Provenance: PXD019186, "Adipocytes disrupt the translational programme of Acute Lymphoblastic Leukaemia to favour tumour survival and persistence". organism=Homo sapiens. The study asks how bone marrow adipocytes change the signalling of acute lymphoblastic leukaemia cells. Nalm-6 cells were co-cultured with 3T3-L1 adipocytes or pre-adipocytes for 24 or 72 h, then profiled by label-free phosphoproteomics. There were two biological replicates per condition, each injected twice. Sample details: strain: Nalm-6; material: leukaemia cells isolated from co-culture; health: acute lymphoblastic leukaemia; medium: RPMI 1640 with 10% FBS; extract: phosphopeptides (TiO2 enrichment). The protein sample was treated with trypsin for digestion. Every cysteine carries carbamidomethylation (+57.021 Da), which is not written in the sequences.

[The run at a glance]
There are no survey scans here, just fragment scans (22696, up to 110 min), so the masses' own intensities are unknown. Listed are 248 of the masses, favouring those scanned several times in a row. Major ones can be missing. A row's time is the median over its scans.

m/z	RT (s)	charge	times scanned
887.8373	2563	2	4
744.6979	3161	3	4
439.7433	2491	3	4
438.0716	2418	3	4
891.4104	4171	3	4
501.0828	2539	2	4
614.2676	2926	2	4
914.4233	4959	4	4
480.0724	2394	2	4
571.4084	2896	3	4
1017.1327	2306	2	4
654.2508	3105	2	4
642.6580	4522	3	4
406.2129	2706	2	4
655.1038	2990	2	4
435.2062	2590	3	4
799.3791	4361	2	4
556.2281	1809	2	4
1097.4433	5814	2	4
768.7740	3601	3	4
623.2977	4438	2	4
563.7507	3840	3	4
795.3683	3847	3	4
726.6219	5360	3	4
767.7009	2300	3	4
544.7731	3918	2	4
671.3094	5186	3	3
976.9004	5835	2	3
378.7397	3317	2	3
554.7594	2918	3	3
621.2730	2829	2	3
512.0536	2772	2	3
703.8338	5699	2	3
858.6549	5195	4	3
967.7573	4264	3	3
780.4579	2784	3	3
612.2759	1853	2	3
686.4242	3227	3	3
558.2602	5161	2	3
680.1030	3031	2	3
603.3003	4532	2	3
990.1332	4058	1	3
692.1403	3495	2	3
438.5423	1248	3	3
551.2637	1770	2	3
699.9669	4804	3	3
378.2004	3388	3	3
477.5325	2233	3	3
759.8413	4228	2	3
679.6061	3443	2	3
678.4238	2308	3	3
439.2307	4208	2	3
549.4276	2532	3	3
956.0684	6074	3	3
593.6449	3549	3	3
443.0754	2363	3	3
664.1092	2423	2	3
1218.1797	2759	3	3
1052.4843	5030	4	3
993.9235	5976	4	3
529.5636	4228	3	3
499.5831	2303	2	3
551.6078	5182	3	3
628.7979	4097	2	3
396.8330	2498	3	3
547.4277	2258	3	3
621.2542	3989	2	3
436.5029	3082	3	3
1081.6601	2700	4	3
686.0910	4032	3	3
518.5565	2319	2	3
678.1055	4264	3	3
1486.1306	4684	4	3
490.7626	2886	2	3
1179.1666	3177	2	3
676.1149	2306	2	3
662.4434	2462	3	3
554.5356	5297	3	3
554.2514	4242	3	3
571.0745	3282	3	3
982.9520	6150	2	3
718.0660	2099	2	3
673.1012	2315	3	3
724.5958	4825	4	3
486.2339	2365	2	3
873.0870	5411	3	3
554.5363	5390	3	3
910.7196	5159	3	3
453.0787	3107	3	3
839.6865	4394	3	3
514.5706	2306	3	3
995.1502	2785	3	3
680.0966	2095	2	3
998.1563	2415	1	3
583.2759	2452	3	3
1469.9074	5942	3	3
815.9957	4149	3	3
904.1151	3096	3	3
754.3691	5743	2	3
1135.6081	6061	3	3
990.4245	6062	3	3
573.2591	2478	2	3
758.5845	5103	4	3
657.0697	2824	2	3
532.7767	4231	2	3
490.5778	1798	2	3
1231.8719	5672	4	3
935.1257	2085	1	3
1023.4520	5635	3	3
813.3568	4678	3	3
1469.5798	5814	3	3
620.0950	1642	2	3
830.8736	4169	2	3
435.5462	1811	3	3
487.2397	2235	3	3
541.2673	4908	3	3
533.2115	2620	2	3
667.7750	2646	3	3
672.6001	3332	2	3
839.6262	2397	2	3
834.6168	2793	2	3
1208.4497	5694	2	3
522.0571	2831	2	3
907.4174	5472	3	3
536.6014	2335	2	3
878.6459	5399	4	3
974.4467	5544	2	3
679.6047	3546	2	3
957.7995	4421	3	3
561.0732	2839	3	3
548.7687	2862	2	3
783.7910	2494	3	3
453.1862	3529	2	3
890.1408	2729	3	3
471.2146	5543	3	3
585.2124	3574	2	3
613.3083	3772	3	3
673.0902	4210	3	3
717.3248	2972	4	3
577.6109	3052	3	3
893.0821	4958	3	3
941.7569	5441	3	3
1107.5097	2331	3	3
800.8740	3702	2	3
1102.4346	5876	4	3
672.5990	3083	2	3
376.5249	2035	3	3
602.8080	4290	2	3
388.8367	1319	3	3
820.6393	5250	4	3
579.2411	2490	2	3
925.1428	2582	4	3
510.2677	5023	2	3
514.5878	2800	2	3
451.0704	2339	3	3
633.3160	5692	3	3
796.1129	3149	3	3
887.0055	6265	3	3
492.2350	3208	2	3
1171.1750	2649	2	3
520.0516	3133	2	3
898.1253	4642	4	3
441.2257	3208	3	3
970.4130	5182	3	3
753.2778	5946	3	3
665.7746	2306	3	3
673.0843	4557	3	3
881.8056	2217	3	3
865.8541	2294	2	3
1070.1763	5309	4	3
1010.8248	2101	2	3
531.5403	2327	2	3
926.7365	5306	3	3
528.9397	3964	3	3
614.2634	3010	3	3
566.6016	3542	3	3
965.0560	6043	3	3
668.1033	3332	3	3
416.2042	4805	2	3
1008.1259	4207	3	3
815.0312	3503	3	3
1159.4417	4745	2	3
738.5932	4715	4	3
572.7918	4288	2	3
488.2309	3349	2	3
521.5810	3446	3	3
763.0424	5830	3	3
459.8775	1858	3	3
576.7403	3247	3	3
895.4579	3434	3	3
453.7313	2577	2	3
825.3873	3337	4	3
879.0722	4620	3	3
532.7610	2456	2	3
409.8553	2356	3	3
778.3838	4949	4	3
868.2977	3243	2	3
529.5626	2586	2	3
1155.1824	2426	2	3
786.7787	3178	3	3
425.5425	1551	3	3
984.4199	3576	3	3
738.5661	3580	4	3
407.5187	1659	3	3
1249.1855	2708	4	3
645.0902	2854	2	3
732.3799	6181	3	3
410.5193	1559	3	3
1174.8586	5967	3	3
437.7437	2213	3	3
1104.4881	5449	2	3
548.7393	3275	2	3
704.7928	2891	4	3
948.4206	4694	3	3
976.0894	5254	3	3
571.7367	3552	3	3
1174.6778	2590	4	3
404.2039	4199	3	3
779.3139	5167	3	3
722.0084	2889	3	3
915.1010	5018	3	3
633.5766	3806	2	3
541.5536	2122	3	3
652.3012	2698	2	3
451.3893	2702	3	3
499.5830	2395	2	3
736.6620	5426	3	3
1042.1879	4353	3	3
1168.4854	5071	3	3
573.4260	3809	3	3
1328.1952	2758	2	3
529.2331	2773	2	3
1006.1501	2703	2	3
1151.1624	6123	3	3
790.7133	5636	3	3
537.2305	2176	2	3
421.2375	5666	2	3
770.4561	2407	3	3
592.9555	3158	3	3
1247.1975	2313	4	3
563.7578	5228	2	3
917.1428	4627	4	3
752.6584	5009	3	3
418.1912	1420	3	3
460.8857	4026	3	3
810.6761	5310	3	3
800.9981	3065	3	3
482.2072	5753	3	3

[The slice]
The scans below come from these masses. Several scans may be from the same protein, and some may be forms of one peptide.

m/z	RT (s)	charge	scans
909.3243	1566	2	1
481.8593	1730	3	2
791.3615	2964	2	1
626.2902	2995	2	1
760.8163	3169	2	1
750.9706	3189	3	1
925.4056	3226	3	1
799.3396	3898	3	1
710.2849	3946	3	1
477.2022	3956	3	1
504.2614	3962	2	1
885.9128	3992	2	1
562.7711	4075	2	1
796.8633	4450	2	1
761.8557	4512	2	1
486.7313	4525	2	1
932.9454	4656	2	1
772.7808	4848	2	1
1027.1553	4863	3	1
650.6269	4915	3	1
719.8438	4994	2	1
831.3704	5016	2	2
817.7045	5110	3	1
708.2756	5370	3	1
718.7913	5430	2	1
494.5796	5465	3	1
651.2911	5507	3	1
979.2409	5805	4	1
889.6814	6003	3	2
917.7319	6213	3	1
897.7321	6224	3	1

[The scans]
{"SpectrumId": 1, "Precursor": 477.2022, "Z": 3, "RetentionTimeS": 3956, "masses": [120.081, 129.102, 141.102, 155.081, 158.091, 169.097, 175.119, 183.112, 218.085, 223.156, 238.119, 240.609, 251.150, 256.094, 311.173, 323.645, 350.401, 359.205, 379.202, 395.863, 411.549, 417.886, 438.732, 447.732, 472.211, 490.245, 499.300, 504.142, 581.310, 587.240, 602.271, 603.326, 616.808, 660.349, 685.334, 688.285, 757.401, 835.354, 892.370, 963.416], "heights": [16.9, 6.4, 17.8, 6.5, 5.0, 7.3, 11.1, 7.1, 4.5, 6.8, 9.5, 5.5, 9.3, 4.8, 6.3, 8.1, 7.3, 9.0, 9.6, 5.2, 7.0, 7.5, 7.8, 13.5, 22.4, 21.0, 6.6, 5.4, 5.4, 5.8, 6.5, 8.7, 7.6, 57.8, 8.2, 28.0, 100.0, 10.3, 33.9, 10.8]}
Fragment ions:
* 175.119 = y1
* 472.211 = y3
* 587.240 = y4
* 688.285 = y5
* 835.354 = y6
* 892.370 = y7
* 963.416 = y8
* 158.091 = y1-NH3
* 169.097 = b2-H3PO4
* 120.081 = immonium F
Leading candidate: VS[Phospho]SLAGFTDCHR (0.80) or VSS[Phospho]LAGFTDCHR (0.15)

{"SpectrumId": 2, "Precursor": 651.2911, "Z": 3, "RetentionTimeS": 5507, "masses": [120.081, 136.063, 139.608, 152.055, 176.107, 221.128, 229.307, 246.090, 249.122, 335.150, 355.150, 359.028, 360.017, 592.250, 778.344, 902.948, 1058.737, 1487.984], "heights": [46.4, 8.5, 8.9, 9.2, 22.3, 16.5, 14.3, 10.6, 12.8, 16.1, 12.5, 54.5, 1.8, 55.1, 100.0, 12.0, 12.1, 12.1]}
Fragment ions:
* 335.150 = y2
* 592.250 = y4
* 778.344 = y6
* 249.122 = b2
* 221.128 = a2
* 120.081 = immonium F
Leading candidate: FTSGAFLS[Phospho]PSVSVQECR (0.70) or FTSGAFLSPS[Phospho]VSVQECR (0.10) or FTS[Phospho]GAFLSPSVSVQECR (0.05)

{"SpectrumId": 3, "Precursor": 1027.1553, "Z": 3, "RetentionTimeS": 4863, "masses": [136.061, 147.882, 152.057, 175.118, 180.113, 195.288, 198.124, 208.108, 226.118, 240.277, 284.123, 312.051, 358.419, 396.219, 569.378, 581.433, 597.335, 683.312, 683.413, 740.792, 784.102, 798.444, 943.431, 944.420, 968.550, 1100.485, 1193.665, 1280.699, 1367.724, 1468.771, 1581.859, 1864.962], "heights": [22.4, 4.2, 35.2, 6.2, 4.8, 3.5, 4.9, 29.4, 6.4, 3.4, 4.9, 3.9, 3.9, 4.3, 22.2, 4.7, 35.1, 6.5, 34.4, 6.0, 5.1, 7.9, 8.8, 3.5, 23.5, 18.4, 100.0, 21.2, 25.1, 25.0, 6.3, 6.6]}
Fragment ions:
* 175.118 = y1
* 569.378 = y5
* 683.413 = y6
* 798.444 = y7
* 968.550 = y9
* 1193.665 = y11
* 597.335 = y11 2+
* 1280.699 = y12
* 1367.724 = y13
* 1468.771 = y14
* 1581.859 = y15
* 1864.962 = y18
* 226.118 = b2
* 208.108 = b2-H2O
* 943.431 = b9-H2O
* 944.420 = b9-NH3
* 740.792 = b14-H2O 2+
* 198.124 = a2
* 284.123 = internal-PGE
Leading candidate: QPPGTQQSHSS[Phospho]PGEITSSPQGLDNPALLR (0.60) or QPPGTQQSHS[Phospho]SPGEITSSPQGLDNPALLR (0.15) or QPPGTQQS[Phospho]HSSPGEITSSPQGLDNPALLR (0.05)

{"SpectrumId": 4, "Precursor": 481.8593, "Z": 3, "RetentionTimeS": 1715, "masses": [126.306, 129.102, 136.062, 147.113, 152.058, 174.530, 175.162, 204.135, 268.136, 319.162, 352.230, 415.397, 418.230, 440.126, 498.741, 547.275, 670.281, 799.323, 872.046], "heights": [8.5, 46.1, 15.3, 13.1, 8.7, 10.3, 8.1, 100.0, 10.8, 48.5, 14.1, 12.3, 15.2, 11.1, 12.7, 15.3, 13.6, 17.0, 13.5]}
Fragment ions:
* 147.113 = y1
* 204.135 = y2
* 319.162 = y3
* 418.230 = y4
* 547.275 = y5
* 129.102 = y1-H2O
* 670.281 = b8-H3PO4
* 799.323 = b9-H3PO4
Leading candidate: KGAGDGS[Phospho]DEEVDGK (0.90)

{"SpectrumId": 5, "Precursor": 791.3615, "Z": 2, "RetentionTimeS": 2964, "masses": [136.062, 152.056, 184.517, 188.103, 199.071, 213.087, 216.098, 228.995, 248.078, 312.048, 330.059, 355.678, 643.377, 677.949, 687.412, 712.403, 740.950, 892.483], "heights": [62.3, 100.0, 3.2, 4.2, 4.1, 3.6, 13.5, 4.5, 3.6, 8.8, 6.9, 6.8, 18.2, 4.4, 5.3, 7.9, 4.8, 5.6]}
Fragment ions:
* 643.377 = y6
* 216.098 = b2
* 712.403 = y7-H3PO4
* 199.071 = b2-NH3
* 188.103 = a2
Leading candidate: NTETQPTS[Phospho]PQLGTK (0.50) or NTET[Phospho]QPTSPQLGTK (0.05)

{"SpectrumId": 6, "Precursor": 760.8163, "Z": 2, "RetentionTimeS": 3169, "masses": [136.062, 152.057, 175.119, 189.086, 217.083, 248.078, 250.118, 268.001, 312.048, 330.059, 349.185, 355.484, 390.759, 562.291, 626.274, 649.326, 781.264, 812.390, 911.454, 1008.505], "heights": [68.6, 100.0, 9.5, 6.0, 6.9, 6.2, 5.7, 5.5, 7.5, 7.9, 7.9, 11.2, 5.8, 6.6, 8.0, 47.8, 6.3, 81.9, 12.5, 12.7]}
Fragment ions:
* 175.119 = y1
* 562.291 = y5
* 649.326 = y6
* 812.390 = y7
* 911.454 = y8
* 1008.505 = y9
* 217.083 = b2
* 189.086 = a2
Leading candidate: SEES[Phospho]PVYSNSSVR (0.95)

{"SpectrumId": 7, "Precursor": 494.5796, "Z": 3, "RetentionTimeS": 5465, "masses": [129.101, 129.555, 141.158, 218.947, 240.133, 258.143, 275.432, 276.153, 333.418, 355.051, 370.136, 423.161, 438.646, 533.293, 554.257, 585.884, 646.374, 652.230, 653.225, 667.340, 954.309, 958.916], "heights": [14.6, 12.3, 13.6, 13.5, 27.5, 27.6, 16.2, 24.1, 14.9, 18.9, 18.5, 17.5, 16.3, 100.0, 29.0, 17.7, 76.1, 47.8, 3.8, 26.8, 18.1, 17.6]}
Fragment ions:
* 276.153 = y2
* 533.293 = y5
* 646.374 = y6
* 652.230 = b7
* 129.101 = y1-H2O
* 258.143 = y2-H2O
* 554.257 = b7-H3PO4
* 667.340 = b8-H3PO4
Leading candidate: LAS[Phospho]GGADLALGSIEK (0.90)

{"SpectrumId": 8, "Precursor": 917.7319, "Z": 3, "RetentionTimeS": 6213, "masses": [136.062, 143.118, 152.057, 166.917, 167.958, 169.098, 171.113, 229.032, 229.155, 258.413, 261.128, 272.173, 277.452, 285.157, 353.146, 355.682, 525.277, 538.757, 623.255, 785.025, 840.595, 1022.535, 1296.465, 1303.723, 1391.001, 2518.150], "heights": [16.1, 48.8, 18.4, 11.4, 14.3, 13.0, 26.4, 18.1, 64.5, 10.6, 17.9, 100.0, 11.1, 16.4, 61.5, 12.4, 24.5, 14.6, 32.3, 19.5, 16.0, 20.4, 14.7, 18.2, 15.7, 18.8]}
Fragment ions:
* 272.173 = y2
* 623.255 = y5
* 171.113 = b2
* 285.157 = b3
* 525.277 = y5-H3PO4
* 143.118 = a2
Leading candidate: GLNPDGT[Phospho]PALSTLGGFS[Phospho]PASKPSS[Phospho]PR (0.20) or GLNPDGTPALSTLGGFS[Phospho]PAS[Phospho]KPSS[Phospho]PR (0.10) or GLNPDGTPALS[Phospho]TLGGFS[Phospho]PASKPSS[Phospho]PR (0.05) or GLNPDGTPALST[Phospho]LGGFS[Phospho]PASKPSS[Phospho]PR (0.05)

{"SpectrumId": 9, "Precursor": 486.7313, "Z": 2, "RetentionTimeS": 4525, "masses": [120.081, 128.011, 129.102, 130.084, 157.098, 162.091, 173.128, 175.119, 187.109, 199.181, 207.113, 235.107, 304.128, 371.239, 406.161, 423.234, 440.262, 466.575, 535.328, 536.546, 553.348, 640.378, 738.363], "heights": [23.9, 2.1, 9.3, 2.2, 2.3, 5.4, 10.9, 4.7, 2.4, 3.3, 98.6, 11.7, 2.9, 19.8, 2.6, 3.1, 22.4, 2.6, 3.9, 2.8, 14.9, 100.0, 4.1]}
Fragment ions:
* 175.119 = y1
* 371.239 = y3
* 738.363 = y6
* 235.107 = b2
* 440.262 = y4-H3PO4
* 553.348 = y5-H3PO4
* 640.378 = y6-H3PO4
* 304.128 = b3-H2O
* 207.113 = a2
* 120.081 = immonium F
Leading candidate: SFSIS[Phospho]PVR (0.98)

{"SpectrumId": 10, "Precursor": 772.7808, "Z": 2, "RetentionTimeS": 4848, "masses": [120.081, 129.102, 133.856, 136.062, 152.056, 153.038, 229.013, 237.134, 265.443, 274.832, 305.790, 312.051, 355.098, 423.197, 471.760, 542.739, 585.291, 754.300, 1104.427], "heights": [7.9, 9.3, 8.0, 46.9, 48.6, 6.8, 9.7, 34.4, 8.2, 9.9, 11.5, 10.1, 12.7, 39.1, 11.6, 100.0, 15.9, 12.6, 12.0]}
Fragment ions:
* 237.134 = b2
* 423.197 = b4
Leading candidate: VHGEPTS[Phospho]DLS[Phospho]DID (0.35) or VHGEPT[Phospho]SDLS[Phospho]DID (0.15) or VHGEPT[Phospho]S[Phospho]DLSDID (0.10)

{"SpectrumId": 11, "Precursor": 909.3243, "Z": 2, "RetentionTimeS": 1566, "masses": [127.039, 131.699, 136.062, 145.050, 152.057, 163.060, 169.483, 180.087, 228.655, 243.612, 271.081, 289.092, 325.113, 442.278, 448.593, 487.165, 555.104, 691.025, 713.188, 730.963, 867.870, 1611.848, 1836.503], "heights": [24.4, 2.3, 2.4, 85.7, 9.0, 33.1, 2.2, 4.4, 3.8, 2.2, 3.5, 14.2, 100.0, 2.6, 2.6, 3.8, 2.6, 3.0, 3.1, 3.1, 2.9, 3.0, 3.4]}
Fragment ions: no assignments
Leading candidate: unknown

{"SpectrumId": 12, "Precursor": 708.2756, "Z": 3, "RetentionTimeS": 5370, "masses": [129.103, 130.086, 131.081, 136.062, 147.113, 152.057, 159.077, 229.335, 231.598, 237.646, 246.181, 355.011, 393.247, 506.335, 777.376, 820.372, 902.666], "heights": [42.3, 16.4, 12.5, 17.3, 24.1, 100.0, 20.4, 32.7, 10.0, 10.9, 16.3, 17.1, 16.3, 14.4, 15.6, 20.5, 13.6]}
Fragment ions:
* 147.113 = y1
* 246.181 = y2
* 393.247 = y3
* 506.335 = y4
* 159.077 = b2
* 129.103 = y1-H2O
* 130.086 = y1-NH3
* 131.081 = a2
Leading candidate: ASES[Phospho]S[Phospho]SEEKDDYEIFVK (0.20) or ASESS[Phospho]S[Phospho]EEKDDYEIFVK (0.20) or ASES[Phospho]SS[Phospho]EEKDDYEIFVK (0.20) or ASESS[Phospho]SEEKDDY[Phospho]EIFVK (0.10)

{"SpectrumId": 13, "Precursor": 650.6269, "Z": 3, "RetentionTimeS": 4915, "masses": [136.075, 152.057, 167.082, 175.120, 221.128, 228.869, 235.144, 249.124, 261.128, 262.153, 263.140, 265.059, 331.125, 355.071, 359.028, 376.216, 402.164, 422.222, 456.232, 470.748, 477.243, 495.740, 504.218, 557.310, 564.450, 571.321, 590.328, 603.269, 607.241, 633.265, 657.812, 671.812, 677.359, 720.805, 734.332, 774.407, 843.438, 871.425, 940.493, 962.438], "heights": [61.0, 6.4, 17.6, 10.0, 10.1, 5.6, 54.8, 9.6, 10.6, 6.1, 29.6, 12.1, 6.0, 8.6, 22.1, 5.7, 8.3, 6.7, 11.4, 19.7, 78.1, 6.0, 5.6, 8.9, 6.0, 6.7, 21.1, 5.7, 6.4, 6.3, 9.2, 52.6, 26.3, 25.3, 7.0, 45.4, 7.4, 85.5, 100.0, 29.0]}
Fragment ions:
* 175.120 = y1
* 262.153 = y2
* 477.243 = y5
* 590.328 = y6
* 677.359 = y7
* 774.407 = y8
* 263.140 = b2
* 843.438 = y9-H3PO4
* 422.222 = y9-H3PO4 2+
* 940.493 = y10-H3PO4
* 470.748 = y10-H3PO4 2+
* 603.269 = y12-H2O 2+
* 235.144 = a2
* 221.128 = internal-TF-CO
* 249.124 = internal-TF
* 265.059 = internal-PS[Phospho]
* 331.125 = internal-TDN
* 402.164 = internal-TDNA
* 136.075 = immonium Y
Leading candidate: VYTFTDNAPS[Phospho]PSIGSASR (0.99)

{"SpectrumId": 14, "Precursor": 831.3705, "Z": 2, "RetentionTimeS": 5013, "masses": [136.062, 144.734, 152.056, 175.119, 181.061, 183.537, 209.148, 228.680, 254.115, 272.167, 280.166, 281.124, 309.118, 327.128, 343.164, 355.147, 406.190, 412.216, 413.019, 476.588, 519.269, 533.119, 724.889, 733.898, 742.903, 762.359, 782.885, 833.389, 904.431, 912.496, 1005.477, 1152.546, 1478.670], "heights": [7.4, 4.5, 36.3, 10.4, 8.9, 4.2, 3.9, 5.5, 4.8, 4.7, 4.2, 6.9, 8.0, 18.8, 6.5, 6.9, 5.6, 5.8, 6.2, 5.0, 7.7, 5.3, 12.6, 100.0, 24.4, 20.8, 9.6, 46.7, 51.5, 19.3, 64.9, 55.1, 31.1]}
Fragment ions:
* 175.119 = y1
* 406.190 = y3
* 519.269 = y4
* 762.359 = y6
* 833.389 = y7
* 904.431 = y8
* 1005.477 = y9
* 1152.546 = y10
* 412.216 = b4-H3PO4
Leading candidate: LS[Phospho]TQFTAANELACR (0.75) or LST[Phospho]QFTAANELACR (0.25)

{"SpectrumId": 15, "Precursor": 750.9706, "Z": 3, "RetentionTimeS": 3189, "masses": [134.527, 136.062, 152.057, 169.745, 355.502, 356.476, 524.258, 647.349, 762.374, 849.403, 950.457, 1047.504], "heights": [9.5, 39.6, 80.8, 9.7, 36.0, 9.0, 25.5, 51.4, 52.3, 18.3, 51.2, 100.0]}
Fragment ions:
* 647.349 = y6
* 762.374 = y7
* 849.403 = y8
* 950.457 = y9
* 1047.504 = y10
* 524.258 = y10 2+
Leading candidate: MS[Phospho]PM[Oxidation]GTASGSNSPTSDSASVQR (0.25) or M[Oxidation]S[Phospho]PMGTASGSNSPTSDSASVQR (0.20) or M[Oxidation]SPMGTASGSNS[Phospho]PTSDSASVQR (0.05)

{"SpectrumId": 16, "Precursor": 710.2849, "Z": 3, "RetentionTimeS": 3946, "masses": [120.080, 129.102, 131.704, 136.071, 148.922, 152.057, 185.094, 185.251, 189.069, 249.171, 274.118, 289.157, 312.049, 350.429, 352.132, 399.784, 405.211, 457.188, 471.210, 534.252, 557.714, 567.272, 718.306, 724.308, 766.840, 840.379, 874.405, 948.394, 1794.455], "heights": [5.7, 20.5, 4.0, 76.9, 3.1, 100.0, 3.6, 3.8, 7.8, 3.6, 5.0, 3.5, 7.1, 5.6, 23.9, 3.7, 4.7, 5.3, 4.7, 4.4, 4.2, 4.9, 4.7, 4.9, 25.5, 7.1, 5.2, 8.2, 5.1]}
Fragment ions:
* 405.211 = y4
* 534.252 = y5
* 189.069 = b2
* 352.132 = b3
* 129.102 = y1-H2O
* 948.394 = y9-H3PO4
* 718.306 = y13-H3PO4 2+
* 766.840 = y14-H3PO4 2+
* 840.379 = y15-H3PO4 2+
* 120.080 = immonium F
Leading candidate: MGYFPTEEKS[Phospho]ETDENSGK (0.55) or MGYFPTEEKSET[Phospho]DENSGK (0.25) or MGYFPT[Phospho]EEKSETDENSGK (0.10)

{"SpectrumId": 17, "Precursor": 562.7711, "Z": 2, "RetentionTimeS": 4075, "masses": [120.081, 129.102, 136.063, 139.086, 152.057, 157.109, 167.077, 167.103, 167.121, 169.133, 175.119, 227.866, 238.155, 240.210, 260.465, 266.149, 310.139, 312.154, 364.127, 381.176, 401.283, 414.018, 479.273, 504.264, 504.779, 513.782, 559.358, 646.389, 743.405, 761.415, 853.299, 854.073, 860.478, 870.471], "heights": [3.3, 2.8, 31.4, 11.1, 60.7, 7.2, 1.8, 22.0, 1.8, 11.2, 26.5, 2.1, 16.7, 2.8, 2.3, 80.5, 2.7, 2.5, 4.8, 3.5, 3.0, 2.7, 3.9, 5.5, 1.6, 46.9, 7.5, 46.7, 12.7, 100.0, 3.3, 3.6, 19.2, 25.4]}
Fragment ions:
* 175.119 = y1
* 401.283 = y3
* 559.358 = y5
* 646.389 = y6
* 761.415 = y7
* 860.478 = y8
* 479.273 = y9 2+
* 364.127 = b3
* 157.109 = y1-H2O
* 743.405 = y7-H2O
* 266.149 = b3-H3PO4
* 381.176 = b4-H3PO4
* 513.782 = parent-H3PO4 2+
* 312.154 = internal-PVD
Leading candidate: S[Phospho]PVDSGTILR (0.99)

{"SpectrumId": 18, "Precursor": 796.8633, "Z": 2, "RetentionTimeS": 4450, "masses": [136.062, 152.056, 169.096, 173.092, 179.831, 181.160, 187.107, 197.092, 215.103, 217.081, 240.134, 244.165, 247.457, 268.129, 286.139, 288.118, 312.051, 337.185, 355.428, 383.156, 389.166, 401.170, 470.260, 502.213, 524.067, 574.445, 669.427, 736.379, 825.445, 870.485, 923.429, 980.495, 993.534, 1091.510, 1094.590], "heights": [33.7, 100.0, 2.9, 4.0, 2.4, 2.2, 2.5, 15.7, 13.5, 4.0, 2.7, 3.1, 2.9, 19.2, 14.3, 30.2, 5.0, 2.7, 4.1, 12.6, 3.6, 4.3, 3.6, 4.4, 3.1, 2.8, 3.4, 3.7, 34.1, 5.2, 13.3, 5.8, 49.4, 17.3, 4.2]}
Fragment ions:
* 244.165 = y2
* 923.429 = y9
* 1091.510 = y11
* 215.103 = b2
* 286.139 = b3
* 401.170 = b4
* 502.213 = b5
* 825.445 = y9-H3PO4
* 993.534 = y11-H3PO4
* 1094.590 = y12-H3PO4
* 197.092 = b2-H2O
* 268.129 = b3-H2O
* 383.156 = b4-H2O
* 187.107 = a2
* 169.096 = internal-PA
* 173.092 = internal-TA
* 217.081 = internal-DT
* 240.134 = internal-APA
* 288.118 = internal-TAD
* 337.185 = internal-PAPA
* 389.166 = internal-TADT
Leading candidate: [Acetyl]-ATADTPAPASSGLS[Phospho]PK (0.70) or [Acetyl]-ATADTPAPASS[Phospho]GLSPK (0.10) or [Acetyl]-ATADTPAPAS[Phospho]SGLSPK (0.10)

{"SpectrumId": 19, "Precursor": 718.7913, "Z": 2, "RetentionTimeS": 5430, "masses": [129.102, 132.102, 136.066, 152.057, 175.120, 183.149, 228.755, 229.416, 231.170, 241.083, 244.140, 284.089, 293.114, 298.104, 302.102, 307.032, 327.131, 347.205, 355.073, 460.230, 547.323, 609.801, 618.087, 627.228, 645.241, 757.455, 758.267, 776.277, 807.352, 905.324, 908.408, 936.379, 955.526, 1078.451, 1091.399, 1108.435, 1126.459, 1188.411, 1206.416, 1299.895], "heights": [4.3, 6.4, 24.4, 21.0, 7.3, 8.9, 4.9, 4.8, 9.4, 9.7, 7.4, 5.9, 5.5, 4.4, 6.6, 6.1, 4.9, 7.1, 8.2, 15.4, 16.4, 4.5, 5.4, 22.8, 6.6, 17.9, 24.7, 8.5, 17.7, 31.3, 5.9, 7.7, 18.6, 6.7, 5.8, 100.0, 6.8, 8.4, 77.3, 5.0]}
Fragment ions:
* 132.102 = y1
* 231.170 = y2
* 244.140 = b2
* 645.241 = b5
* 776.277 = b6
* 905.324 = b7
* 1206.416 = b10
* 460.230 = b4-H3PO4
* 627.228 = b5-H2O
* 758.267 = b6-H2O
* 807.352 = b7-H3PO4
* 1108.435 = b10-H3PO4
* 1188.411 = b10-H2O
Leading candidate: RSS[Phospho]FSMEEGDVL (0.90) or RS[Phospho]SFSMEEGDVL (0.10)

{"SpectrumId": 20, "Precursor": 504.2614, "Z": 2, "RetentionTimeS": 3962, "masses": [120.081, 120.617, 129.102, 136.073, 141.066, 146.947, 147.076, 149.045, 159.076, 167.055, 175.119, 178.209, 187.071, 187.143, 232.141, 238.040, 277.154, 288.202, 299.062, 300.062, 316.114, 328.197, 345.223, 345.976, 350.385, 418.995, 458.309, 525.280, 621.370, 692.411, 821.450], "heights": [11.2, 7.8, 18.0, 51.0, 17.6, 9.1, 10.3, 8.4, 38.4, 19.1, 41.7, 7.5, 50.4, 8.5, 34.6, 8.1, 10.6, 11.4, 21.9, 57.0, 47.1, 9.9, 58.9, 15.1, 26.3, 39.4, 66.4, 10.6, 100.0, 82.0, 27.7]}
Fragment ions:
* 175.119 = y1
* 232.141 = y2
* 345.223 = y3
* 458.309 = y4
* 621.370 = y5
* 692.411 = y6
* 821.450 = y7
* 187.071 = b2
* 316.114 = b3
* 328.197 = y3-NH3
* 159.076 = a2
* 277.154 = internal-YL
* 136.073 = immonium Y
Leading candidate: ADEAYLIGR (0.99)

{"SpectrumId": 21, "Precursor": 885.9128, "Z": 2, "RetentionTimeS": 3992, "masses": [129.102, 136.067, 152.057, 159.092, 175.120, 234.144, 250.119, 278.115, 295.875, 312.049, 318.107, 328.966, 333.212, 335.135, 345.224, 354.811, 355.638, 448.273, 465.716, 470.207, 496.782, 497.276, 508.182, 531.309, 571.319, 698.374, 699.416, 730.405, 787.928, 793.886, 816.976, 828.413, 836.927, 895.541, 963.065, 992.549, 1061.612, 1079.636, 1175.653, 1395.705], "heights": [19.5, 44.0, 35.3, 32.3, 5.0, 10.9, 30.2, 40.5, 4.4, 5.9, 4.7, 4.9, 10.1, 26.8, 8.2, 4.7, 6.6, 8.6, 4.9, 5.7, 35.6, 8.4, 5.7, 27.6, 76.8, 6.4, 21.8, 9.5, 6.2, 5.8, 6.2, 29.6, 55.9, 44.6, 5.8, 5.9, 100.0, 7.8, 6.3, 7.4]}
Fragment ions:
* 175.120 = y1
* 345.224 = y3
* 571.319 = y5
* 699.416 = y6
* 895.541 = y8
* 448.273 = y8 2+
* 278.115 = b2
* 335.135 = b3
* 1061.612 = y10-H3PO4
* 531.309 = y10-H3PO4 2+
* 1175.653 = y11-H3PO4
* 698.374 = y13-H3PO4 2+
* 318.107 = b3-NH3
* 250.119 = a2
* 836.927 = parent-H3PO4 2+
Leading candidate: NYGYNPS[Phospho]PVKPEGLR (0.99)

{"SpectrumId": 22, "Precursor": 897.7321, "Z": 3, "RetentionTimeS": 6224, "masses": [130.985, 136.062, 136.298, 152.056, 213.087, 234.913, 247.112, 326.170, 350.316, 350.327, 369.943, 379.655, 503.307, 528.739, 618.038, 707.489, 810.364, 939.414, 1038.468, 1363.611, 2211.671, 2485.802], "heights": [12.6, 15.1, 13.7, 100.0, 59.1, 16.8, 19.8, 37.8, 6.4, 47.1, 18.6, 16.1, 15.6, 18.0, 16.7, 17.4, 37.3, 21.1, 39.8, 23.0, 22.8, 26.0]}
Fragment ions:
* 810.364 = y7
* 939.414 = y8
* 1038.468 = y9
* 1363.611 = y12
* 326.170 = internal-EVP
Leading candidate: APLATGEDDDDEVPDLVENFDEASK (0.60)

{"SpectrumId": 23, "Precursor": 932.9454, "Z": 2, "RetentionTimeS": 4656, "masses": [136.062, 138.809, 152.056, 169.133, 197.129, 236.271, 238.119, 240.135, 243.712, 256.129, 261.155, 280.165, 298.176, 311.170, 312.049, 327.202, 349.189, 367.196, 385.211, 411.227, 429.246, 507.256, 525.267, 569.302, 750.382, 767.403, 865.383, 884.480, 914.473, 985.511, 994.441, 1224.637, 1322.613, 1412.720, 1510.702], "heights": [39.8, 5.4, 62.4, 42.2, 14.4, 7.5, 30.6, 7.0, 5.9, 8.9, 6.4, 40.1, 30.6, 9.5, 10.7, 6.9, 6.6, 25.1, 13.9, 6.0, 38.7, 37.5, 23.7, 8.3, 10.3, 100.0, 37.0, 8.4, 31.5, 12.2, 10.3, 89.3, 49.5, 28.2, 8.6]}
Fragment ions:
* 261.155 = y2
* 429.246 = y4
* 865.383 = y8
* 1322.613 = y13
* 1510.702 = y15
* 256.129 = b3
* 569.302 = y6-H3PO4
* 767.403 = y8-H3PO4
* 914.473 = y9-H3PO4
* 994.441 = y9-H2O
* 985.511 = y10-H3PO4
* 1224.637 = y13-H3PO4
* 1412.720 = y15-H3PO4
* 238.119 = b3-H2O
* 525.267 = b6-H2O
* 169.133 = internal-PV-CO
* 197.129 = internal-PV
* 240.135 = internal-PAA
* 280.165 = internal-PVT-H2O
* 298.176 = internal-PVT
* 311.170 = internal-PAAA
* 385.211 = internal-SPVT
Leading candidate: ASPVTSPAAAFPTAS[Phospho]PANK (0.95)

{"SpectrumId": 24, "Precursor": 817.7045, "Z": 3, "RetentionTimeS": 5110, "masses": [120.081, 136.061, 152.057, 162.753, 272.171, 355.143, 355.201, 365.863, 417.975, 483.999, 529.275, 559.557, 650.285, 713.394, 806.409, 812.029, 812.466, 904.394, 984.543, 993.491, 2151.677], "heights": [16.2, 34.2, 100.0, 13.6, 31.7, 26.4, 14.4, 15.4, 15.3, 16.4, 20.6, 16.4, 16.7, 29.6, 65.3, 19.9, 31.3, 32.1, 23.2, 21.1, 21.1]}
Fragment ions: no assignments
Leading candidate: no confident match

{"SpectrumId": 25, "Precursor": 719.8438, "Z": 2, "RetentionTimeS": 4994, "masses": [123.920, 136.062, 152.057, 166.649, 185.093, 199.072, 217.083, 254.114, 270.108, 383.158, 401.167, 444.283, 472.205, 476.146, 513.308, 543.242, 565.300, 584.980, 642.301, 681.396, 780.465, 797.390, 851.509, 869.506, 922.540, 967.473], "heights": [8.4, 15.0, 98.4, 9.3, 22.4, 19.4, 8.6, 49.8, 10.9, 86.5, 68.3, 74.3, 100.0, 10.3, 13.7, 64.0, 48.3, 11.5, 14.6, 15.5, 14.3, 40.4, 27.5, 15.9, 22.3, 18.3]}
Fragment ions:
* 444.283 = y4
* 185.093 = b2
* 401.167 = b4
* 472.205 = b5
* 543.242 = b6
* 513.308 = y5-H3PO4
* 869.506 = y9-H3PO4
* 254.114 = b3-H2O
* 383.158 = b4-H2O
* 199.072 = internal-SE-H2O
* 217.083 = internal-SE
Leading candidate: [Acetyl]-AASEAAVVSS[Phospho]PSLK (0.95)

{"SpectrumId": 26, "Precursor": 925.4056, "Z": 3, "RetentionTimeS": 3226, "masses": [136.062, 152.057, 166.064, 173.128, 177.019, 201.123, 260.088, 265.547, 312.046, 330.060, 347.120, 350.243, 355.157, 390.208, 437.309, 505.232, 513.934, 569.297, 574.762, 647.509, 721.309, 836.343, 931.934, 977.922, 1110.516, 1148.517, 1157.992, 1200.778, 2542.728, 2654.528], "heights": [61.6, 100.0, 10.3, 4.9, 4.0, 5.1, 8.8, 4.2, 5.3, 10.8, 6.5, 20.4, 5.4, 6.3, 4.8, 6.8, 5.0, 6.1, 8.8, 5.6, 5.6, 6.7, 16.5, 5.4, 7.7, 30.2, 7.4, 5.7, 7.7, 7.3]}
Fragment ions:
* 390.208 = y3
* 505.232 = y4
* 721.309 = y6
* 836.343 = y7
* 1148.517 = y10
* 574.762 = y10 2+
* 931.934 = y17 2+
* 1157.992 = y21 2+
* 201.123 = b2
* 173.128 = a2
* 260.088 = internal-SGD
* 347.120 = internal-SSGD
Leading candidate: LSSGDPSTS[Phospho]PSLSQTTPSKDTDDQSR (0.55) or LSSGDPS[Phospho]TSPSLSQTTPSKDTDDQSR (0.15) or LSSGDPST[Phospho]SPSLSQTTPSKDTDDQSR (0.10) or LSS[Phospho]GDPSTSPSLSQTTPSKDTDDQSR (0.05)

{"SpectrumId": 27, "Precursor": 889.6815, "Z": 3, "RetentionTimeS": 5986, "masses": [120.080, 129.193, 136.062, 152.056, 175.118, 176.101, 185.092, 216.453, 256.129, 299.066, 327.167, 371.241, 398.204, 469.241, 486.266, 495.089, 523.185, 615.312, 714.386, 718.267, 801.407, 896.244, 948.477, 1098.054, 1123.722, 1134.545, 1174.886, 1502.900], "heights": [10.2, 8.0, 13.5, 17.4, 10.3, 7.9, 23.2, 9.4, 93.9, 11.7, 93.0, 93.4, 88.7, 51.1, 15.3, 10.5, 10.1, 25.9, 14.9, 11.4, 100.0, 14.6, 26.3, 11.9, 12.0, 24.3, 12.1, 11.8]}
Fragment ions:
* 175.118 = y1
* 371.241 = y3
* 486.266 = y4
* 615.312 = y5
* 714.386 = y6
* 801.407 = y7
* 948.477 = y8
* 1134.545 = y10
* 185.092 = b2
* 256.129 = b3
* 327.167 = b4
* 398.204 = b5
* 469.241 = b6
* 120.080 = immonium F
Leading candidate: [Acetyl]-AAAAAAAGDS[Phospho]DS[Phospho]WDADAFSVEDPVR (0.99)

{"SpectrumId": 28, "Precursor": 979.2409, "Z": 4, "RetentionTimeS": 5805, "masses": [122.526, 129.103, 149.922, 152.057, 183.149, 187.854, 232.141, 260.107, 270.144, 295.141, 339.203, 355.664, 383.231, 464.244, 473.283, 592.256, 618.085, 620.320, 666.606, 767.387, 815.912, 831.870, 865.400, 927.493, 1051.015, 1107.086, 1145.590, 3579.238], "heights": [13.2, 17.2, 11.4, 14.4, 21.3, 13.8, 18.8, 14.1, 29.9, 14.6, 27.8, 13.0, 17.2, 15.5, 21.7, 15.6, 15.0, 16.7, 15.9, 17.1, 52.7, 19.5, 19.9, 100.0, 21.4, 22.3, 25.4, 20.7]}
Fragment ions:
* 232.141 = y2
* 473.283 = y4
* 927.493 = y8
* 464.244 = y8 2+
* 270.144 = b3
* 383.231 = b4
* 767.387 = y14-H3PO4 2+
* 815.912 = y15-H3PO4 2+
* 1145.590 = b12-NH3
* 260.107 = internal-QM
* 339.203 = internal-PLQ
Leading candidate: TAPLPPASQTTPLQMALNGKPAPPPQSQS[Phospho]PEVEQLGR (0.40) or TAPLPPASQTTPLQMALNGKPAPPPQS[Phospho]QSPEVEQLGR (0.20)

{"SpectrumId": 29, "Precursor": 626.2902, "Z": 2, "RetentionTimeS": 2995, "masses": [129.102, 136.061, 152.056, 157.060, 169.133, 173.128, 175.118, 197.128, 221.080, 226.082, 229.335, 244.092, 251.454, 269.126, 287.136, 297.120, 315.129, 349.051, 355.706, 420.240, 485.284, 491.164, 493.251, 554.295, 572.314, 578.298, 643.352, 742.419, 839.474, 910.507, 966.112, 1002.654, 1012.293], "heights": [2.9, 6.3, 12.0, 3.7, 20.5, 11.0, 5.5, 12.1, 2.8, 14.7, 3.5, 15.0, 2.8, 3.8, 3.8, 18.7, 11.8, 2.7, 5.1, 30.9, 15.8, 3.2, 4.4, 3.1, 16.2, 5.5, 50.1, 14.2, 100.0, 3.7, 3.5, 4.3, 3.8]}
Fragment ions:
* 175.118 = y1
* 485.284 = y4
* 572.314 = y5
* 643.352 = y6
* 554.295 = y5-H2O
Leading candidate: TST[Phospho]APAASPNVR (0.45) or TS[Phospho]TAPAASPNVR (0.30) or T[Phospho]STAPAASPNVR (0.15)

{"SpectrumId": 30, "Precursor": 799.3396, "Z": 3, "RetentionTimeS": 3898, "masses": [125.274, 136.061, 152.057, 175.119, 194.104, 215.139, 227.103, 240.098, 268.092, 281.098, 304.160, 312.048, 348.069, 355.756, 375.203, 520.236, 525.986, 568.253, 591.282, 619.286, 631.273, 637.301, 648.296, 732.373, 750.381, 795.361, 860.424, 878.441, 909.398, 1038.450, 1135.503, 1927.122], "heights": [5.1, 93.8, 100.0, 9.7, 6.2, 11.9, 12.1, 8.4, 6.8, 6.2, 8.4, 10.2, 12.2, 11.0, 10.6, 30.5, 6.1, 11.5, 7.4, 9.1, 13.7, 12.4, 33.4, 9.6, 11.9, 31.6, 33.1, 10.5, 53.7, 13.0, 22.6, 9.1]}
Fragment ions:
* 175.119 = y1
* 304.160 = y2
* 520.236 = y4
* 648.296 = y5
* 795.361 = y6
* 909.398 = y7
* 1038.450 = y8
* 1135.503 = y9
* 568.253 = y9 2+
* 637.301 = b5
* 750.381 = b6
* 878.441 = b7
* 631.273 = y5-NH3
* 619.286 = b5-H2O
* 732.373 = b6-H2O
* 860.424 = b7-H2O
* 215.139 = a2
* 227.103 = internal-PE
Leading candidate: ELEQHIQTS[Phospho]DPENFQSEER (0.65) or ELEQHIQT[Phospho]SDPENFQSEER (0.30)

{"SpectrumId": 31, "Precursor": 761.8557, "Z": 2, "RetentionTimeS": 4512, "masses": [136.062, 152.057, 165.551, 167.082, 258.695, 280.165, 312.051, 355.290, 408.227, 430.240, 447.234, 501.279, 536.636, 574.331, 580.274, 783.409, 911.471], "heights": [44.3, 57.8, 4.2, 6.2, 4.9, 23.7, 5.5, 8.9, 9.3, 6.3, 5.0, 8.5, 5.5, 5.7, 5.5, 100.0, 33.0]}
Fragment ions:
* 430.240 = y4
* 501.279 = y5
* 783.409 = y8
* 911.471 = y9
* 447.234 = y9-H2O 2+
Leading candidate: SFS[Phospho]PLQPGQAPTGR (0.70) or S[Phospho]FSPLQPGQAPTGR (0.20)

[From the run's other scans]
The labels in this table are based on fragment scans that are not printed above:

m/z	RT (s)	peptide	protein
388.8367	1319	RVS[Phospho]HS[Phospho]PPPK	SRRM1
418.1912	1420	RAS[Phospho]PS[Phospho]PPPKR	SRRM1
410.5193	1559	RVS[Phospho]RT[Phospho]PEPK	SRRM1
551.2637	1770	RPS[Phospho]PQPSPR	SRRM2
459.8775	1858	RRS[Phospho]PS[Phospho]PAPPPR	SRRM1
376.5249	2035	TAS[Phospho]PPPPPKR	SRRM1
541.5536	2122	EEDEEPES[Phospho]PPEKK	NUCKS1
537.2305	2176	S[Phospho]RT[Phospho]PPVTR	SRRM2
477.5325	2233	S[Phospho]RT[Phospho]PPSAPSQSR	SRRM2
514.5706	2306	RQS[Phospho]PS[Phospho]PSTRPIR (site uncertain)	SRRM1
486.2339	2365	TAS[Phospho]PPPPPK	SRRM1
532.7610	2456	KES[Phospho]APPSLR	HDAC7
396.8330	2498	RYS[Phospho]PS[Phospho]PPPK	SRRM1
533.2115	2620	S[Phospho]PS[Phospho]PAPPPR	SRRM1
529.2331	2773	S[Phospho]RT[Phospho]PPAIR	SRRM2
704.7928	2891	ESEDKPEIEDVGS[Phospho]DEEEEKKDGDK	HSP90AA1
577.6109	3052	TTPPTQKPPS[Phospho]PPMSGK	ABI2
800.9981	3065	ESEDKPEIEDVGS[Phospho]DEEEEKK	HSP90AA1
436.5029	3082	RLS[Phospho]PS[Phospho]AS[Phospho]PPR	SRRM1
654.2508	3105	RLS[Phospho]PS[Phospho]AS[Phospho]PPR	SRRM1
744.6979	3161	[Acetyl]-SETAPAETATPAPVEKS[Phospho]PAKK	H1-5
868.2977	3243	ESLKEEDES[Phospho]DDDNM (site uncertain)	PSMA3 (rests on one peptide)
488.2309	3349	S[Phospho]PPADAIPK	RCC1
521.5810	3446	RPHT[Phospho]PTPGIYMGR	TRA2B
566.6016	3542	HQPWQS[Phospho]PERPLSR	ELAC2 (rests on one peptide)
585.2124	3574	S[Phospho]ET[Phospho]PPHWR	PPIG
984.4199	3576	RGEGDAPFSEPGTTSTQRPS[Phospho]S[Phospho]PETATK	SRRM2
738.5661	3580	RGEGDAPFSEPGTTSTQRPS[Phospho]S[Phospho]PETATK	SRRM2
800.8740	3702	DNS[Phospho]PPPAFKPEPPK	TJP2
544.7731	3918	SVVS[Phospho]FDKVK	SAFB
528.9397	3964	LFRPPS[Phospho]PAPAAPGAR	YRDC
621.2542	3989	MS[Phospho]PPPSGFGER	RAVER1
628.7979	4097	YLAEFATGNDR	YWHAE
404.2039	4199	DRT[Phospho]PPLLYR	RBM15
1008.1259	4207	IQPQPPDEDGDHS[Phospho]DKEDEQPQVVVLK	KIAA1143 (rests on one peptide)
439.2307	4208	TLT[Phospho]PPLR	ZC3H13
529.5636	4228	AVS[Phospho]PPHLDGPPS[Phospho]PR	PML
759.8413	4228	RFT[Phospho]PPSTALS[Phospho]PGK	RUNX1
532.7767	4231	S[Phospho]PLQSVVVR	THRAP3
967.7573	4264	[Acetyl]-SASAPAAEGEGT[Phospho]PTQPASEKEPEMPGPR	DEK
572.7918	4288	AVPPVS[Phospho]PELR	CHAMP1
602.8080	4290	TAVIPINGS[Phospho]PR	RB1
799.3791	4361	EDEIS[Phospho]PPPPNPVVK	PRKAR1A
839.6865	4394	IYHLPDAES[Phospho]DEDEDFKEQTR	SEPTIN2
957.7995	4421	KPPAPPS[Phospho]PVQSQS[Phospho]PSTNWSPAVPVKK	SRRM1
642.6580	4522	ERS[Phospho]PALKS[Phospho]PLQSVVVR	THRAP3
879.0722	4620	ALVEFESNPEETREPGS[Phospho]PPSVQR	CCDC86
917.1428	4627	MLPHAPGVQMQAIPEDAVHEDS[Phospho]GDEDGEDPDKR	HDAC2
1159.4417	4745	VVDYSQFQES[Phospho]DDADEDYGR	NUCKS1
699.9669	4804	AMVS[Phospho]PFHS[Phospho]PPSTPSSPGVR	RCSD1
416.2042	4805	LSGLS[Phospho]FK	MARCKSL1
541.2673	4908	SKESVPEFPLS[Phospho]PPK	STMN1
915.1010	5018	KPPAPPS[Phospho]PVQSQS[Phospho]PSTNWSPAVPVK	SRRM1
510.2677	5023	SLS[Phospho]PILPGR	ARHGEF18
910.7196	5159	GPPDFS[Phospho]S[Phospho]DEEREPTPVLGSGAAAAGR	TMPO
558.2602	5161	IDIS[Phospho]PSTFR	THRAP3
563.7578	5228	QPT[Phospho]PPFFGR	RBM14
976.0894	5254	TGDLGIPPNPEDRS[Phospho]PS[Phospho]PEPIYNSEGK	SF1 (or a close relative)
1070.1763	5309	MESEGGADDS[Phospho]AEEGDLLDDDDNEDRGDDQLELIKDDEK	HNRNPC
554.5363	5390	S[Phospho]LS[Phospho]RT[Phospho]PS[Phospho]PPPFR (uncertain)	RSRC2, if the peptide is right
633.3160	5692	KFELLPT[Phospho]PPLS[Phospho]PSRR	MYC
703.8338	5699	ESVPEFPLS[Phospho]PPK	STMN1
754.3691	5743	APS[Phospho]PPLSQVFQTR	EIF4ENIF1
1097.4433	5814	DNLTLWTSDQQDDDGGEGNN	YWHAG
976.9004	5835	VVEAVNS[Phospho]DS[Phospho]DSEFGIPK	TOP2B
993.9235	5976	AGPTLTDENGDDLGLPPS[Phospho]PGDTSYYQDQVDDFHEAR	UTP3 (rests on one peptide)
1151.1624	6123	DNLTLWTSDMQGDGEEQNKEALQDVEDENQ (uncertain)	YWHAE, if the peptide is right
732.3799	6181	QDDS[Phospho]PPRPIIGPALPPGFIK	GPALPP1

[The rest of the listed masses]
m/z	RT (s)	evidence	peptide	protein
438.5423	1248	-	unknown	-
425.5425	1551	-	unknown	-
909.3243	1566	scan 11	unknown	-
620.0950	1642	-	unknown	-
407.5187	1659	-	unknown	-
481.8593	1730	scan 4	KGAGDGS[Phospho]DEEVDGK	MYH9
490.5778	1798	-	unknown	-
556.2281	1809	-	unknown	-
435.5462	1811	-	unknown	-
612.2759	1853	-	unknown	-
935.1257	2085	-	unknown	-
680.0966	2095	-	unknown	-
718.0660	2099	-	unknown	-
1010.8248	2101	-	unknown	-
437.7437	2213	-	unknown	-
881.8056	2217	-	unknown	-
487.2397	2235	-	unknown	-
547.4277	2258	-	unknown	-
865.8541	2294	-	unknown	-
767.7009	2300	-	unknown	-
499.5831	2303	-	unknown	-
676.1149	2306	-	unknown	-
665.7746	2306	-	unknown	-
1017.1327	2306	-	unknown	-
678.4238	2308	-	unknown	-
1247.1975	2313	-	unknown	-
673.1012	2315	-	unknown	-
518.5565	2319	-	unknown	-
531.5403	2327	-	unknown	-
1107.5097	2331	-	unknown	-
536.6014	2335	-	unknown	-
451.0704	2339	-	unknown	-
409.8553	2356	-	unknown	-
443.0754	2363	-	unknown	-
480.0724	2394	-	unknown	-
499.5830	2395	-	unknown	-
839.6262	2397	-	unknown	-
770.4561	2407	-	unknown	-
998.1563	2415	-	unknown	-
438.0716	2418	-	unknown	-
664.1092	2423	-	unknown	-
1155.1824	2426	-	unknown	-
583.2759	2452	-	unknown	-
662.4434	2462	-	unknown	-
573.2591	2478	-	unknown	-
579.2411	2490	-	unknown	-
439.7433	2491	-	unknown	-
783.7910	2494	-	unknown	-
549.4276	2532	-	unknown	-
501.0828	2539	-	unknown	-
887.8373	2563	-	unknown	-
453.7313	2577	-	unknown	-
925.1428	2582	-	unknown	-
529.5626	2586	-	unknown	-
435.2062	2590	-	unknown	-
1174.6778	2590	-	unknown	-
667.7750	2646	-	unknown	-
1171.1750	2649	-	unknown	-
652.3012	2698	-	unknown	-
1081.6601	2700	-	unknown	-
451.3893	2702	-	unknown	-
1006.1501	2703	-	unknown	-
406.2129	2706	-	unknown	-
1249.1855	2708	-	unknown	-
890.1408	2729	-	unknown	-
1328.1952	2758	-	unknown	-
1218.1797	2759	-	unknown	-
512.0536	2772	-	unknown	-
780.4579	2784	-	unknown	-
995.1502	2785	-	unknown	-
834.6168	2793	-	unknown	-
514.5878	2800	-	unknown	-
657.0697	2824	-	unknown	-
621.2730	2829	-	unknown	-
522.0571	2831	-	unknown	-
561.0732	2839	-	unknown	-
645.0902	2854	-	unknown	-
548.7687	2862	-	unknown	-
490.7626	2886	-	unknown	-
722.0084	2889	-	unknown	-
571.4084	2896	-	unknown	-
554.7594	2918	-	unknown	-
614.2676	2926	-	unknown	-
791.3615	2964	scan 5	NTETQPTS[Phospho]PQLGTK (uncertain)	BRD1, if the peptide is right
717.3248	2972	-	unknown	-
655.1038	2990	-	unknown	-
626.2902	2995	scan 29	TST[Phospho]APAASPNVR (site uncertain)	PC
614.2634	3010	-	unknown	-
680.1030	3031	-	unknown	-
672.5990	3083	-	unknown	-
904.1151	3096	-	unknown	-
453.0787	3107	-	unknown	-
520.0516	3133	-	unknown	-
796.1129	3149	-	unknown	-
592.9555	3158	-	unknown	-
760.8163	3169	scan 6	SEES[Phospho]PVYSNSSVR	CENPC
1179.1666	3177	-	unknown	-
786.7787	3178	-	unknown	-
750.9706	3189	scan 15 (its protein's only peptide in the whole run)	MS[Phospho]PM[Oxidation]GTASGSNSPTSDSASVQR (only a guess)	ZFAND5, if the peptide is right (rests on one peptide)
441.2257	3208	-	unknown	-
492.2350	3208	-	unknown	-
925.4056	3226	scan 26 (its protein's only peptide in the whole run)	LSSGDPSTS[Phospho]PSLSQTTPSKDTDDQSR (site uncertain)	EYA3 (rests on one peptide)
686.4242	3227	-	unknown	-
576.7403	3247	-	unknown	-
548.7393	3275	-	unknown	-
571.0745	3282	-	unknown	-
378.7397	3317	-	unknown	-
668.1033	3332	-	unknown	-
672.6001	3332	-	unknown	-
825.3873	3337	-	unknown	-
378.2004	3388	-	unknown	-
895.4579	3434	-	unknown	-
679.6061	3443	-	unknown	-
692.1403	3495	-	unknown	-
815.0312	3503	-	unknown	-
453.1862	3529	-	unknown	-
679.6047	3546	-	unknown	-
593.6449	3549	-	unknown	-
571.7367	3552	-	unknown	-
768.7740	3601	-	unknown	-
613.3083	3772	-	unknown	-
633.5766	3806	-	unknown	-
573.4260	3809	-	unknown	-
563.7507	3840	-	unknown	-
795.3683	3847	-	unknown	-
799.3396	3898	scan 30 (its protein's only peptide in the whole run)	ELEQHIQTS[Phospho]DPENFQSEER (site uncertain)	USP47 (rests on one peptide)
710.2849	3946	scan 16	MGYFPTEEKS[Phospho]ETDENSGK (site uncertain)	CLSPN
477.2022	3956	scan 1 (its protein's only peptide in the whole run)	VS[Phospho]SLAGFTDCHR (site uncertain)	TRPM7 (rests on one peptide)
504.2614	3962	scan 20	ADEAYLIGR	PC
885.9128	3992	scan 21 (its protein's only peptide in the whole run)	NYGYNPS[Phospho]PVKPEGLR	SETDB1 (rests on one peptide)
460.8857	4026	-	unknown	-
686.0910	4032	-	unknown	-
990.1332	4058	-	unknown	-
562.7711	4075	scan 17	S[Phospho]PVDSGTILR	CENPF
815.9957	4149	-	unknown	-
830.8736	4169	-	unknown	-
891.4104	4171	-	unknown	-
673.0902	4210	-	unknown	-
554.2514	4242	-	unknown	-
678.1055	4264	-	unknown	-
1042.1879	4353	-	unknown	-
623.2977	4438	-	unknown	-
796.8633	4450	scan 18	[Acetyl]-ATADTPAPASSGLS[Phospho]PK (site uncertain)	ZFC3H1
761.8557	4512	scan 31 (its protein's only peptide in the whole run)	SFS[Phospho]PLQPGQAPTGR (site uncertain)	ATG9A (rests on one peptide)
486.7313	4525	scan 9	SFSIS[Phospho]PVR	SON
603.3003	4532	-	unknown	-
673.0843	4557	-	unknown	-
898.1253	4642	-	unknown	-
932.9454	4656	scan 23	ASPVTSPAAAFPTAS[Phospho]PANK	BAZ2A
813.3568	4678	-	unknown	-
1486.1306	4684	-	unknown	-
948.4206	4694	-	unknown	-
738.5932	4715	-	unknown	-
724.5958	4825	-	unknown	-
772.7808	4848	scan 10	VHGEPTS[Phospho]DLS[Phospho]DID (only a guess)	BRD1 (or a close relative), if the peptide is right
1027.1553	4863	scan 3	QPPGTQQSHSS[Phospho]PGEITSSPQGLDNPALLR (site uncertain)	DDI2
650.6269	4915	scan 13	VYTFTDNAPS[Phospho]PSIGSASR	ZNF608
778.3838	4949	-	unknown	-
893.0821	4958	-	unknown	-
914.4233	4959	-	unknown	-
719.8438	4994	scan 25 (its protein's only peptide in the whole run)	[Acetyl]-AASEAAVVSS[Phospho]PSLK	TRUB1 (rests on one peptide)
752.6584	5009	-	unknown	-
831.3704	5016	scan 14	LS[Phospho]TQFTAANELACR (site uncertain)	PLIN1
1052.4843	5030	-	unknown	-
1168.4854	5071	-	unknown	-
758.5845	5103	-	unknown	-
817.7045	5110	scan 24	unknown	-
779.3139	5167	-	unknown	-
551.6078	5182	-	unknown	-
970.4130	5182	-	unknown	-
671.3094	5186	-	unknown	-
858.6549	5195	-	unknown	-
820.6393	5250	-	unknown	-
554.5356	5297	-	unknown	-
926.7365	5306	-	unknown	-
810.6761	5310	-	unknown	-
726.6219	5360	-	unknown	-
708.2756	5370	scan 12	ASES[Phospho]S[Phospho]SEEKDDYEIFVK (only a guess)	SON, if the peptide is right
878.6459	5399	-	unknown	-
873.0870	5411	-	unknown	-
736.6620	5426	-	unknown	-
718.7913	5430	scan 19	RSS[Phospho]FSMEEGDVL (site uncertain)	TFEB
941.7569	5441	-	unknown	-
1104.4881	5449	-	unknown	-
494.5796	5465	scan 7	LAS[Phospho]GGADLALGSIEK	PLIN1
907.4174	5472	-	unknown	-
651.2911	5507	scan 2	FTSGAFLS[Phospho]PSVSVQECR (site uncertain)	NUP98
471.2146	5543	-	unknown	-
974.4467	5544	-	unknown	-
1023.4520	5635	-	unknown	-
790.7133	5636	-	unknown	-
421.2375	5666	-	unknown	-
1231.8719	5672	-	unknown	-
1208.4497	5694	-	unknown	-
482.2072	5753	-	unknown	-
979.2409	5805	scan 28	TAPLPPASQTTPLQMALNGKPAPPPQSQS[Phospho]PEVEQLGR (only a guess)	NUP98, if the peptide is right
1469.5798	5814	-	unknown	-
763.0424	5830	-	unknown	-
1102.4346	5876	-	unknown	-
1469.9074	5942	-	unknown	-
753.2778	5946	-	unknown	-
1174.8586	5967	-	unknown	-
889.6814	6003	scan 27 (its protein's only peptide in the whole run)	[Acetyl]-AAAAAAAGDS[Phospho]DS[Phospho]WDADAFSVEDPVR	EIF3J (rests on one peptide)
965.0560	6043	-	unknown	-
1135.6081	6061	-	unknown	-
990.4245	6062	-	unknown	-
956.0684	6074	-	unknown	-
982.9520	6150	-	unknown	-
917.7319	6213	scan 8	GLNPDGT[Phospho]PALSTLGGFS[Phospho]PASKPSS[Phospho]PR (only a guess)	CCNL1, if the peptide is right
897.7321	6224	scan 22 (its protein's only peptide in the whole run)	APLATGEDDDDEVPDLVENFDEASK (uncertain)	BTF3, if the peptide is right (rests on one peptide)
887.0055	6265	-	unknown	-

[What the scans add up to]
- Scans 7 and 14: 2 peptides of Perilipin-1 (PLIN1, O60240). These scans cover residues 80-93 and 172-186 of its 522 residues.
- Scans 20 and 29: 2 peptides of Pyruvate carboxylase, mitochondrial (PC, P11498). These scans cover residues 19-30 and 80-88 of its 1178 residues.